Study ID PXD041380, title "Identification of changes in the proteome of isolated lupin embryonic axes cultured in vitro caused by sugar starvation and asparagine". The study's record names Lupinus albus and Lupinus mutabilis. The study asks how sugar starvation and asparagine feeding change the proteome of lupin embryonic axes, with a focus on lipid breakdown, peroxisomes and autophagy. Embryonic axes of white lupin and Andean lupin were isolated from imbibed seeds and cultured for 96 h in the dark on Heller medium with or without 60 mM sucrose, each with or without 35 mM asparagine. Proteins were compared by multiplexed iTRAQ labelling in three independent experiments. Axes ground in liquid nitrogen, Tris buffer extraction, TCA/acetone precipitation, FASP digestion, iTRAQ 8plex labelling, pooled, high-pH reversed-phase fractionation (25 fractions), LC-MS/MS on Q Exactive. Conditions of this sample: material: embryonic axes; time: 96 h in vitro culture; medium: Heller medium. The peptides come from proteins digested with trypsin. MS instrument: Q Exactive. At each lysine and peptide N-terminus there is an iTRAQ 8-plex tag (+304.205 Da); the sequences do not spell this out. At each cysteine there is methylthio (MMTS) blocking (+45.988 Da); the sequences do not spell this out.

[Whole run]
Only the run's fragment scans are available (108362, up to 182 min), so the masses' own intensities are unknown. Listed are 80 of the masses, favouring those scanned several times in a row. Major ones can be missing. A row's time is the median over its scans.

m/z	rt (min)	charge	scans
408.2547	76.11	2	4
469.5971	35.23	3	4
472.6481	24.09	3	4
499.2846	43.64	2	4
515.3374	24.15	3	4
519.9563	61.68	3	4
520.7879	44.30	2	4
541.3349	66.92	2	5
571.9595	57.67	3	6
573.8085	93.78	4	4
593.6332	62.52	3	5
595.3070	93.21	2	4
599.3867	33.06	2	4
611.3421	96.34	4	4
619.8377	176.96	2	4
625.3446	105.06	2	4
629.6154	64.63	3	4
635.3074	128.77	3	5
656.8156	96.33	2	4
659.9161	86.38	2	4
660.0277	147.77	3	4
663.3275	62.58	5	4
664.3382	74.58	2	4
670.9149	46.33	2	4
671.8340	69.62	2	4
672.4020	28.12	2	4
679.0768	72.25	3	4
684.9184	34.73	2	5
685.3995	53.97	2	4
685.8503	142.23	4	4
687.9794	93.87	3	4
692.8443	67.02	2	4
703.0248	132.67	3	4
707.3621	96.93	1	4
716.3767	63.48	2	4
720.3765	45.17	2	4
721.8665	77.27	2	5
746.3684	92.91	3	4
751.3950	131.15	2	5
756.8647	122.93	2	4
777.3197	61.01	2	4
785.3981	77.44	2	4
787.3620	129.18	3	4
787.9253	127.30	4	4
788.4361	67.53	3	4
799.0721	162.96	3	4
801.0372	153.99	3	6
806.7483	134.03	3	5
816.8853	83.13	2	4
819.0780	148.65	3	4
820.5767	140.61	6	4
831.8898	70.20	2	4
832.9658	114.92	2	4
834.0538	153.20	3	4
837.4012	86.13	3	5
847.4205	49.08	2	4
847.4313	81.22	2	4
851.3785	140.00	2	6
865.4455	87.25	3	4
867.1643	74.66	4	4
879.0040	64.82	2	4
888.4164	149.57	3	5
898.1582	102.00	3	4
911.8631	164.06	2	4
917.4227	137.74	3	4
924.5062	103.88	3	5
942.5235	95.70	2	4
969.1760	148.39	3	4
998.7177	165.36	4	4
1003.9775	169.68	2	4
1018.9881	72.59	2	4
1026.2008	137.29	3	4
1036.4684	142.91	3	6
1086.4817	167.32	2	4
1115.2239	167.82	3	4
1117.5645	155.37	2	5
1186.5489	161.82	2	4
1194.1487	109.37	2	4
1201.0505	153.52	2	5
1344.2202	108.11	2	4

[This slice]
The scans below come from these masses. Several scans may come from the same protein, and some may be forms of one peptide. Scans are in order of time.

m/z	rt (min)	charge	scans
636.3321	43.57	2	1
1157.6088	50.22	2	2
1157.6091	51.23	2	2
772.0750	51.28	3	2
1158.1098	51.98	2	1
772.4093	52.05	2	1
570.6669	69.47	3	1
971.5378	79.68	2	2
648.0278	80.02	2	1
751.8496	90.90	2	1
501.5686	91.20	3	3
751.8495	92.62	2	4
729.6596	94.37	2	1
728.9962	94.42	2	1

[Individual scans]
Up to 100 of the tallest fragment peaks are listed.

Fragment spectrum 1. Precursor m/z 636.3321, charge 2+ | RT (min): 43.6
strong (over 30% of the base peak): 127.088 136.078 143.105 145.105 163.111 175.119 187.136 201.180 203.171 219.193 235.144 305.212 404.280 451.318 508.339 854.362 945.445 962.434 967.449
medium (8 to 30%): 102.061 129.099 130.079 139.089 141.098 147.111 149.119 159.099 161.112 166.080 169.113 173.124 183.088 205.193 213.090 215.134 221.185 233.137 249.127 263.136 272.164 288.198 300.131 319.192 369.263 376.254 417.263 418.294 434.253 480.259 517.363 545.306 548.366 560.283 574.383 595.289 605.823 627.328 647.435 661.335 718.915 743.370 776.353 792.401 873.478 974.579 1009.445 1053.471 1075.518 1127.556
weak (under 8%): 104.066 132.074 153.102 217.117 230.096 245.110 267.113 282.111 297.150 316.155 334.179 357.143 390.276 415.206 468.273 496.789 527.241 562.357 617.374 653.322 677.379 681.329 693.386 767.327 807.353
Likeliest peptide: ISGDDAFSR
Chance of being right: 0.90
Annotation:
175.119  y1
305.212  intact tag
418.294  b1
480.259  y4
562.357  b3
595.289  y5
627.328  precursor-H2O^2
677.379  b4
767.327  y7
792.401  b5
854.362  y8

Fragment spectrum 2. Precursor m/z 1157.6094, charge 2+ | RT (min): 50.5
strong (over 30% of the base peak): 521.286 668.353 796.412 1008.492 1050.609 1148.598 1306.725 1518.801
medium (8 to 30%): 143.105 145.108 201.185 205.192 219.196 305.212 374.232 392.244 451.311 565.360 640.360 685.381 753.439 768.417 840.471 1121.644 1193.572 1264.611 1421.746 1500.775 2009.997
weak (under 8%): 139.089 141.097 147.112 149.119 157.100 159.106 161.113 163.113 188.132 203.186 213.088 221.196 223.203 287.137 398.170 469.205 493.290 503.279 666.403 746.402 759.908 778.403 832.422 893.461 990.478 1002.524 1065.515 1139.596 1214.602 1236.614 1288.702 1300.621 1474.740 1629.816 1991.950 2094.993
Likeliest peptide: SEFQPN[Deamidated]GQAPISSTNK
Chance of being right: 0.99
Annotation:
213.088  internal PN[Deamidated]
305.212  intact tag
392.244  b1
469.205  internal PN[Deamidated]GQA
493.290  a2
503.279  b2-H2O
521.286  b2
565.360  y2
640.360  a3
666.403  y3
668.353  b3
753.439  y4
759.908  y12^2
768.417  a4
778.403  b4-H2O
796.412  b4
840.471  y5
893.461  b5
990.478  b6-H2O
1008.492  b6
1050.609  y7
1065.515  b7
1121.644  y8
1148.598  precursor-H2O^2
1193.572  b8
1236.614  a9
1264.611  b9
1288.702  y10-H2O
1306.725  y10
1421.746  y11
1474.740  b11
1518.801  y12

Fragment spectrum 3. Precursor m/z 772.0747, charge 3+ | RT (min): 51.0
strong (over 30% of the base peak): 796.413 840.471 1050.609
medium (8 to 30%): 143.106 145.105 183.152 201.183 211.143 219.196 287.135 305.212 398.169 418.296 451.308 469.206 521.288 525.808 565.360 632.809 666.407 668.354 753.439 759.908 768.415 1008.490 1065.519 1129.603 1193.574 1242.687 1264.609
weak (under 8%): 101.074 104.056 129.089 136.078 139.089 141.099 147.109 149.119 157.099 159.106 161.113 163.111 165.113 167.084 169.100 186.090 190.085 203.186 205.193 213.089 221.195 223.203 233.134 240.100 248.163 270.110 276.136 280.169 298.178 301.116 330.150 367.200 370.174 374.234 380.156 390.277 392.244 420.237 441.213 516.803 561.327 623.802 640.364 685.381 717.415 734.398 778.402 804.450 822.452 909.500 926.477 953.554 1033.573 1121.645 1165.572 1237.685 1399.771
The same neutral mass as scan 2, in a different charge state. Shared peaks include that scan's b9, y2, y3, y4, y5, y7, y8 and y12^2.
Likeliest peptide: SEFQPN[Deamidated]GQAPISSTNK
Chance of being right: 0.95
Annotation:
211.143  internal PI
270.110  internal PN[Deamidated]G
276.136  internal FQ
298.178  internal PIS
301.116  internal N[Deamidated]GQ
305.212  intact tag
392.244  b1
398.169  internal QPN[Deamidated]G
469.206  internal PN[Deamidated]GQA
516.803  y7-H2O^2
521.288  b2
525.808  y7^2
561.327  y8^2
565.360  y2
640.364  a3
666.407  y3
668.354  b3
753.439  y4
759.908  y12^2
768.415  a4
778.402  b4-H2O
796.413  b4
840.471  y5
953.554  y6
1008.490  b6
1033.573  y7-NH3
1050.609  y7
1065.519  b7
1121.645  y8
1165.572  a8
1193.574  b8
1264.609  b9

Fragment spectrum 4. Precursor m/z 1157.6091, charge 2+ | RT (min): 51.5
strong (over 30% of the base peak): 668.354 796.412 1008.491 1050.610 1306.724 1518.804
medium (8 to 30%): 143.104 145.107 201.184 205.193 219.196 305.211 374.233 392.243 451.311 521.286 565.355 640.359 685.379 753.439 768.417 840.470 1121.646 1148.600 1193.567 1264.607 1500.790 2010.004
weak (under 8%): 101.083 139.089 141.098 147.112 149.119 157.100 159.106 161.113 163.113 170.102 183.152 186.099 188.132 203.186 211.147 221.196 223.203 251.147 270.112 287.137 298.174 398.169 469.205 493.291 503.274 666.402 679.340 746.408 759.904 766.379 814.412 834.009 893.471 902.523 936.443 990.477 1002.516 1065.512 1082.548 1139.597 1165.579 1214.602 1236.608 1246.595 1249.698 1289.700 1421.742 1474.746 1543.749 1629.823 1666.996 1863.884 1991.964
Same precursor as scan 2. Recurring here: scan 2's y4, y5, y7, y8, y10, y11, y12 and y12^2.
Likeliest peptide: SEFQPN[Deamidated]GQAPISSTNK
Chance of being right: 0.99
Annotation:
298.174  internal PIS
305.211  intact tag
392.243  b1
469.205  internal PN[Deamidated]GQA
493.291  a2
503.274  b2-H2O
521.286  b2
565.355  y2
640.359  a3
666.402  y3
668.354  b3
753.439  y4
759.904  y12^2
768.417  a4
796.412  b4
840.470  y5
893.471  b5
990.477  b6-H2O
1008.491  b6
1050.610  y7
1065.512  b7
1121.646  y8
1148.600  precursor-H2O^2
1165.579  a8
1193.567  b8
1236.608  a9
1246.595  b9-H2O
1249.698  y9
1264.607  b9
1289.700  y10-NH3
1306.724  y10
1421.742  y11
1474.746  b11
1500.790  y12-H2O
1518.804  y12
1629.823  y13-NH3
1863.884  b15

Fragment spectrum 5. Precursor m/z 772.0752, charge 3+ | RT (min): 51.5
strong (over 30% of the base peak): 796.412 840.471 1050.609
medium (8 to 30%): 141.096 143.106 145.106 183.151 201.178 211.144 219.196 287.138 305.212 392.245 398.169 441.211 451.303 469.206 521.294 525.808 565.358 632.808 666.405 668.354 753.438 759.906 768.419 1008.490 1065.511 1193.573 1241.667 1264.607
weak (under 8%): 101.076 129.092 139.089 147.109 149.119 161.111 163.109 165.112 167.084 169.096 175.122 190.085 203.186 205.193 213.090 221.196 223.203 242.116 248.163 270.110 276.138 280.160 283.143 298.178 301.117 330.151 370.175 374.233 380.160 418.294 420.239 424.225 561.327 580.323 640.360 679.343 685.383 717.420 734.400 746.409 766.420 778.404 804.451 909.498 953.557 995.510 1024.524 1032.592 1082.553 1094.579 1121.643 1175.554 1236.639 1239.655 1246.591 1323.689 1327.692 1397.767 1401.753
Same neutral mass as scan 4, at another charge and at about the same time. The peaks in common include scan 4's b9, y2, y3, y4, y5, y7, y8 and y12^2.
Likeliest peptide: SEFQPN[Deamidated]GQAPISSTNK
Chance of being right: 0.95
Annotation:
169.096  internal AP
183.151  internal PI-CO
211.144  internal PI
270.110  internal PN[Deamidated]G
305.212  intact tag
392.245  b1
398.169  internal QPN[Deamidated]G
469.206  internal PN[Deamidated]GQA
525.808  y7^2
561.327  y8^2
565.358  y2
640.360  a3
666.405  y3
668.354  b3
753.438  y4
759.906  y12^2
768.419  a4
778.404  b4-H2O
796.412  b4
840.471  y5
953.557  y6
1008.490  b6
1032.592  y7-H2O
1050.609  y7
1065.511  b7
1121.643  y8
1175.554  b8-H2O
1193.573  b8
1246.591  b9-H2O
1264.607  b9

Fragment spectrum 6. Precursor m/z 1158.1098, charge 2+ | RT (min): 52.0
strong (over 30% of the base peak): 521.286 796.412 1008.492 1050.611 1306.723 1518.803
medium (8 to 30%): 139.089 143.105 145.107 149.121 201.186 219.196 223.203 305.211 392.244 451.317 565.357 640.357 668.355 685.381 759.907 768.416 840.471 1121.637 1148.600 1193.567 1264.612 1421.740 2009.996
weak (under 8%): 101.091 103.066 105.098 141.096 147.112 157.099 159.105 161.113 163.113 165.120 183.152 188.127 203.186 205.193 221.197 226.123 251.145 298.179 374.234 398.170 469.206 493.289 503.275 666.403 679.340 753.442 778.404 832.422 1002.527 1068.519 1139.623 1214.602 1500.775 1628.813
Likeliest peptide: SEFQPN[Deamidated]GQAPISSTNK via the M+1 peak
Chance of being right: 0.90
Annotation:
305.211  intact tag
392.244  b1
451.317  y1
469.206  internal PN[Deamidated]GQA
493.289  a2
503.275  b2-H2O
521.286  b2
565.357  y2
640.357  a3
666.403  y3
668.355  b3
753.442  y4
759.907  y12^2
768.416  a4
778.404  b4-H2O
796.412  b4
840.471  y5
1008.492  b6
1050.611  y7
1121.637  y8
1148.600  precursor-H2O^2
1193.567  b8
1264.612  b9
1306.723  y10
1421.740  y11
1500.775  y12-H2O
1518.803  y12

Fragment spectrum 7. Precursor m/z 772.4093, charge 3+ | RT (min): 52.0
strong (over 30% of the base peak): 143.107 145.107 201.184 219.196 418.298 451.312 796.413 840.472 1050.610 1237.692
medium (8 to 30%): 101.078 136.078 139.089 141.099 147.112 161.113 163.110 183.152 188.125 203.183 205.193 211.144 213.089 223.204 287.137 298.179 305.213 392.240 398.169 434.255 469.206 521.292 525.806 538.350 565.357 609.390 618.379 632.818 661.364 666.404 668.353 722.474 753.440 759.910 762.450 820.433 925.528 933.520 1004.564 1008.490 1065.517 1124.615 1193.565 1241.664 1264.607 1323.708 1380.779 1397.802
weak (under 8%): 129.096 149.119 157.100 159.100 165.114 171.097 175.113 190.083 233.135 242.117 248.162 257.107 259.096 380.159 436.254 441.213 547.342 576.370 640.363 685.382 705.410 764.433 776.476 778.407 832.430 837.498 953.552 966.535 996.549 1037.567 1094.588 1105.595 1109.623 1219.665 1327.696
Likeliest peptide: SEFQPN[Deamidated]GQAPISSTNK via the M+1 peak
Chance of being right: 0.90
Annotation:
305.213  intact tag
392.240  b1
451.312  y1
469.206  internal PN[Deamidated]GQA
521.292  b2
525.806  y7^2
565.357  y2
640.363  a3
666.404  y3
668.353  b3
753.440  y4
759.910  y12^2
778.407  b4-H2O
796.413  b4
840.472  y5
953.552  y6
1008.490  b6
1050.610  y7
1065.517  b7
1193.565  b8
1264.607  b9

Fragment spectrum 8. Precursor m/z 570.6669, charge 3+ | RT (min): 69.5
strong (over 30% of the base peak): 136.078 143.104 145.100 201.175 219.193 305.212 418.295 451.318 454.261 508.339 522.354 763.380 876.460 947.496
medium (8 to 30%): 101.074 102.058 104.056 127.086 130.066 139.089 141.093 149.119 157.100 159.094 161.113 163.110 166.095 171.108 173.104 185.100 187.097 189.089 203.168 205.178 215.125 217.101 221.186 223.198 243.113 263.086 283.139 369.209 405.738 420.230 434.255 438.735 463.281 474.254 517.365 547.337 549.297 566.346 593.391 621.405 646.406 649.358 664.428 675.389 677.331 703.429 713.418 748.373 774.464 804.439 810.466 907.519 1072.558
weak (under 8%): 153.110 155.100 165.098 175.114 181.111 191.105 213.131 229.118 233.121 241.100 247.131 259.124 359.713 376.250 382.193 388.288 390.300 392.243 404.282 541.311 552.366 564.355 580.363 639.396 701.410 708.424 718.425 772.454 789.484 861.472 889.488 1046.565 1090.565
Likeliest peptide: EDVDLAVAAAK
Chance of being right: 0.99
Annotation:
305.212  intact tag
434.255  b1
451.318  y1
522.354  y2
593.391  y3
664.428  y4
763.380  b4
876.460  b5
947.496  b6
1046.565  b7

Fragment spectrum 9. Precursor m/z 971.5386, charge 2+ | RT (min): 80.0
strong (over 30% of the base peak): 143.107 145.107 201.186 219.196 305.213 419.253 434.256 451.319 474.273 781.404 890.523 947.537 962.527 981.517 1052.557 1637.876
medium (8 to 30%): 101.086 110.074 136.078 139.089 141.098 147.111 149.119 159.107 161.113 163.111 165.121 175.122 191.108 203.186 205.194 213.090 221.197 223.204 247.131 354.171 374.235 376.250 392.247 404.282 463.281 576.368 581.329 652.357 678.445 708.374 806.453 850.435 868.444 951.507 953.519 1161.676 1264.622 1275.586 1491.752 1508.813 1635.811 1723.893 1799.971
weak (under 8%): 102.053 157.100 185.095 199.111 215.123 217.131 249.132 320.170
Likeliest peptide: EFAESLAPDVQK
Chance of being right: 0.99
Annotation:
305.213  intact tag
434.256  b1
451.319  y1
581.329  b2
652.357  b3
678.445  y3
781.404  b4
850.435  b5-H2O
868.444  b5
890.523  y5
953.519  a6
962.527  precursor-H2O^2
981.517  b6
1052.557  b7
1161.676  y8
1264.622  b9
1491.752  b11
1508.813  y11

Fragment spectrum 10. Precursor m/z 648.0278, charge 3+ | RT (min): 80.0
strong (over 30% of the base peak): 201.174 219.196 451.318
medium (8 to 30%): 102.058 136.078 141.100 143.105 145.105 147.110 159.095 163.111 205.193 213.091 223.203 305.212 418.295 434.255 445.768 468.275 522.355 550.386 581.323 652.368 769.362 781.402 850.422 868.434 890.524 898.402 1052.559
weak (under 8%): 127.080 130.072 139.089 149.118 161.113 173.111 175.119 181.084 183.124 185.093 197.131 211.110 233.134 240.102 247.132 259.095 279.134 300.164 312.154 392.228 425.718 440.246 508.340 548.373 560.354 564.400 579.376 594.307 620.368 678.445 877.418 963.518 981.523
Same neutral mass as scan 9, at another charge and at about the same time. Shared peaks include scan 9's b2, b4, b5, b6, b7, y1, y3 and y5.
Likeliest peptide: EFAESLAPDVQK
Chance of being right: 0.99
Annotation:
305.212  intact tag
312.154  internal PDV
434.255  b1
445.768  y5^2
451.318  y1
579.376  y2
581.323  b2
678.445  y3
781.402  b4
850.422  b5-H2O
868.434  b5
890.524  y5
981.523  b6
1052.559  b7

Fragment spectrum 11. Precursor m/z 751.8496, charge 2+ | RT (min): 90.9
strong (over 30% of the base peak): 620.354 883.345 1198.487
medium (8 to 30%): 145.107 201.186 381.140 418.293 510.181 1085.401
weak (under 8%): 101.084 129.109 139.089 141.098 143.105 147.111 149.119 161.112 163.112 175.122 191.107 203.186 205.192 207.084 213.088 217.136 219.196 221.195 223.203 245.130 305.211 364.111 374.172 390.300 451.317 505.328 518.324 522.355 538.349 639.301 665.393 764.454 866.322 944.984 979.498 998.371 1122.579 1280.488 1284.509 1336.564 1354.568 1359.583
Likeliest peptide: ISDPFEEGCR
Chance of being right: 0.99
Annotation:
175.122  y1
213.088  internal DP
217.136  internal PF-CO
245.130  internal PF
305.211  intact tag
364.111  y3-NH3
374.172  internal PFE
381.140  y3
390.300  a1
418.293  b1
505.328  b2
510.181  y4
620.354  b3
866.322  y7-NH3
883.345  y7
998.371  y8
1085.401  y9
1122.579  b7

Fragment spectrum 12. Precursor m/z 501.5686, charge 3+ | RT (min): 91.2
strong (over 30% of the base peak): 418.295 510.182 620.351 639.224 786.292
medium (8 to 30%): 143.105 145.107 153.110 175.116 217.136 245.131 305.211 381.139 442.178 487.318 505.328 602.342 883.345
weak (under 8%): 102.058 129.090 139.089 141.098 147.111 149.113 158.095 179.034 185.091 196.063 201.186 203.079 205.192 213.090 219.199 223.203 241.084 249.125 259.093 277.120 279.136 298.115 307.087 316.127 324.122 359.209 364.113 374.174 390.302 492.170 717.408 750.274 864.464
The same neutral mass as scan 11, at another charge and at about the same time. Recurring here: that scan's b1, b2, b3, y1, y3, y4 and y7.
Likeliest peptide: ISDPFEEGCR
Chance of being right: 0.99
Annotation:
158.095  y1-NH3
175.116  y1
217.136  internal PF-CO
241.084  internal EE-H2O
245.131  internal PF
249.125  internal FE-CO
259.093  internal EE
277.120  internal FE
305.211  intact tag
307.087  y2-NH3
324.122  y2
364.113  y3-NH3
374.174  internal PFE
381.139  y3
390.302  a1
418.295  b1
442.178  y7^2
487.318  b2-H2O
492.170  y4-H2O
505.328  b2
510.182  y4
602.342  b3-H2O
620.351  b3
639.224  y5
717.408  b4
786.292  y6
864.464  b5
883.345  y7

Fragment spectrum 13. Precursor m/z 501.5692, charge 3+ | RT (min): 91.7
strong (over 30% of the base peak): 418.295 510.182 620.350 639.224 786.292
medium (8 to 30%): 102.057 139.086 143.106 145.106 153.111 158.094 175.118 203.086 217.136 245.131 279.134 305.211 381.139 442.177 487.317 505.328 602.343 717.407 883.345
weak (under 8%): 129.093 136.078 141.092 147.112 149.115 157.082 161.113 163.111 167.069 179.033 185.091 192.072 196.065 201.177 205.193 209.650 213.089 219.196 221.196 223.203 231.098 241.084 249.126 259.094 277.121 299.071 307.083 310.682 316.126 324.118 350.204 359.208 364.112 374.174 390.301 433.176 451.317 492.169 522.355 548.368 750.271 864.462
The same neutral mass as scan 11, at another charge. The peaks in common include that scan's b1, b2, b3, y1, y3, y4 and y7.
Likeliest peptide: ISDPFEEGCR
Chance of being right: 0.99
Annotation:
158.094  y1-NH3
175.118  y1
185.091  internal DP-CO
213.089  internal DP
217.136  internal PF-CO
231.098  internal EE-CO
241.084  internal EE-H2O
245.131  internal PF
249.126  internal FE-CO
259.094  internal EE
277.121  internal FE
305.211  intact tag
324.118  y2
364.112  y3-NH3
374.174  internal PFE
381.139  y3
390.301  a1
418.295  b1
433.176  y7-H2O^2
442.177  y7^2
487.317  b2-H2O
492.169  y4-H2O
505.328  b2
510.182  y4
602.343  b3-H2O
620.350  b3
639.224  y5
717.407  b4
786.292  y6
864.462  b5
883.345  y7

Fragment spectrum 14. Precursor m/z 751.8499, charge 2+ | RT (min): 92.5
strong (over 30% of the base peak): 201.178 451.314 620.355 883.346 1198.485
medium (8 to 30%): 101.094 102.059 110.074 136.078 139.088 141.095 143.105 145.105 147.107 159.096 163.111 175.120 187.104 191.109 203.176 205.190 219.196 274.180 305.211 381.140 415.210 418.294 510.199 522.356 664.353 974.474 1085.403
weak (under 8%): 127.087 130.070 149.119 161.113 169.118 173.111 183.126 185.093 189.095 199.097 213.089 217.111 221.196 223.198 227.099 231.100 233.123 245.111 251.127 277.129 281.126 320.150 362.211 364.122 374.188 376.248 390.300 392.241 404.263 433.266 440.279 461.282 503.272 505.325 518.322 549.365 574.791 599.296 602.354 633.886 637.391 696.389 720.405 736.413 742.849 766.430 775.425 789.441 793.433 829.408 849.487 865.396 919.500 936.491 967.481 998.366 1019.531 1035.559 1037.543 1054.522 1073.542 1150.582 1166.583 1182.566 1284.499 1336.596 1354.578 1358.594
Same neutral mass as scan 13, in a different charge state. Recurring here: that scan's b1, b2, b3, y1, y3 and y7.
Likeliest peptide: ISDPFEEGCR
Chance of being right: 0.95
Annotation:
175.120  y1
305.211  intact tag
381.140  y3
390.300  a1
418.294  b1
505.325  b2
602.354  b3-H2O
620.355  b3
742.849  precursor-H2O^2
883.346  y7
998.366  y8
1085.403  y9

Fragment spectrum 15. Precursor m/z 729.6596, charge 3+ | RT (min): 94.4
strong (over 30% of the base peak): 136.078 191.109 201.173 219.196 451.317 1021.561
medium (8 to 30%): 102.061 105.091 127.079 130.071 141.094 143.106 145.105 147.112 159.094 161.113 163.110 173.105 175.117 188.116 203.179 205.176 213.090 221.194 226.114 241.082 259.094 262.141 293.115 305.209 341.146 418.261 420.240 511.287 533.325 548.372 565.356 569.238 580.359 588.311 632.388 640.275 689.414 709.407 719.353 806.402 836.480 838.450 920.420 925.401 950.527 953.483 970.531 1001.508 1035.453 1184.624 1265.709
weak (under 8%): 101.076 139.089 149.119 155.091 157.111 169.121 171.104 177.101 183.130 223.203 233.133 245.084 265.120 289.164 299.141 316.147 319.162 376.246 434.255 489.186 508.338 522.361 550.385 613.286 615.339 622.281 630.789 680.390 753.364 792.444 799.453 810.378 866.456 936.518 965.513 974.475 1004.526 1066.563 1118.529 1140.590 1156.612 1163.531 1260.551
Likeliest peptide: CDALGDPQDNSMGLENR via the M+2 peak
Chance of being right: 0.90
Annotation:
175.117  y1
289.164  y2
569.238  b2
588.311  y5
622.281  y11-NH3^2
630.789  y11^2
640.275  b3
719.353  y6
753.364  b4
810.378  b5
920.420  y8
925.401  b6
1035.453  y9
1163.531  y10
1260.551  y11

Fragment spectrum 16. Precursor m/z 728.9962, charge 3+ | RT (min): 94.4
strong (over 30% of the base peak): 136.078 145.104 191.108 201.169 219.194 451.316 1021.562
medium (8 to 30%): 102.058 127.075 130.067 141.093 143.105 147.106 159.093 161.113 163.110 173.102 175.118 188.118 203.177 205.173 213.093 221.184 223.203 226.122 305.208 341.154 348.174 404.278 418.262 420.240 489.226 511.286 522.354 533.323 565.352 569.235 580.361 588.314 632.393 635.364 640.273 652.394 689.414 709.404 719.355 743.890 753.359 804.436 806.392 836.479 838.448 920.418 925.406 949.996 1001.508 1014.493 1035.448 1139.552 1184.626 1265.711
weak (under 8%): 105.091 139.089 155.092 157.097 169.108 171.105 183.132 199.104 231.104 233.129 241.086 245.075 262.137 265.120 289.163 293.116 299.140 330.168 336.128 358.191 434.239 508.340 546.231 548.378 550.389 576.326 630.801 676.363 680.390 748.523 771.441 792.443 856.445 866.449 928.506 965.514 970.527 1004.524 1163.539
Likeliest peptide: CDALGDPQDNSMGLENR
Chance of being right: 0.90
Annotation:
175.118  y1
289.163  y2
569.235  b2
588.314  y5
640.273  b3
719.355  y6
753.359  b4
806.392  y7
920.418  y8
925.406  b6
1035.448  y9
Likely interfering peptide: DIVGFNAYYEEEK (3+, m/z 729.05): y1 451.316, b2 533.323, y2 580.361, b3 632.393, b4 689.414, y3 709.404, b5 836.479, y4 838.448, y5 1001.508, b7 1021.562, b8 1184.626

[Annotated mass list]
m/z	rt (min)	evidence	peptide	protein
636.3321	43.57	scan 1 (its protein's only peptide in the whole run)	ISGDDAFSR	Putative target SNARE coiled-coil domain-containing protein (A0A6A4R141) (rests on one peptide)
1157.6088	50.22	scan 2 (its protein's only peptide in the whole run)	SEFQPN[Deamidated]GQAPISSTNK	Putative 12-oxophytodienoate reductase (A0A6A5NVV3) (rests on one peptide)
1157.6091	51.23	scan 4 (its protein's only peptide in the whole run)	SEFQPN[Deamidated]GQAPISSTNK	Putative 12-oxophytodienoate reductase (A0A6A5NVV3) (rests on one peptide)
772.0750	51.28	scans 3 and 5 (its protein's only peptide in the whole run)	SEFQPN[Deamidated]GQAPISSTNK	Putative 12-oxophytodienoate reductase (A0A6A5NVV3) (rests on one peptide)
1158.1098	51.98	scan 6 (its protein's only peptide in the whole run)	SEFQPN[Deamidated]GQAPISSTNK via the M+1 peak	Putative 12-oxophytodienoate reductase (A0A6A5NVV3) (rests on one peptide)
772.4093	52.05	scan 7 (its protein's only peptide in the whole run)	SEFQPN[Deamidated]GQAPISSTNK via the M+1 peak	Putative 12-oxophytodienoate reductase (A0A6A5NVV3) (rests on one peptide)
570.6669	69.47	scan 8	EDVDLAVAAAK	aminobutyraldehyde dehydrogenase (A0A6A5MXZ6)
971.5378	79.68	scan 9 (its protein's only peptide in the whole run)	EFAESLAPDVQK	AP-2 complex subunit alpha (A0A6A4NDS2) (rests on one peptide)
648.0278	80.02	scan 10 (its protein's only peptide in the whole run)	EFAESLAPDVQK	AP-2 complex subunit alpha (A0A6A4NDS2) (rests on one peptide)
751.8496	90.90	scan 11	ISDPFEEGCR	aminobutyraldehyde dehydrogenase (A0A6A5MXZ6)
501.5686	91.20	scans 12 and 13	ISDPFEEGCR	aminobutyraldehyde dehydrogenase (A0A6A5MXZ6)
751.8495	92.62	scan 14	ISDPFEEGCR	aminobutyraldehyde dehydrogenase (A0A6A5MXZ6)
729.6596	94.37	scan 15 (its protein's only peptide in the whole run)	CDALGDPQDNSMGLENR via the M+2 peak	Nucleolar protein 58 (A0A6A4QRI1) (rests on one peptide)
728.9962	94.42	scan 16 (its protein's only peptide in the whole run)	CDALGDPQDNSMGLENR	Nucleolar protein 58 (A0A6A4QRI1) (rests on one peptide)

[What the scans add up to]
- Scans 8, 11, 12, 13 and 14: 2 peptides of aminobutyraldehyde dehydrogenase (Lalb_Chr07g0182521, A0A6A5MXZ6, Lupinus albus). These scans cover residues 45-55 and 323-332 of its 503 residues.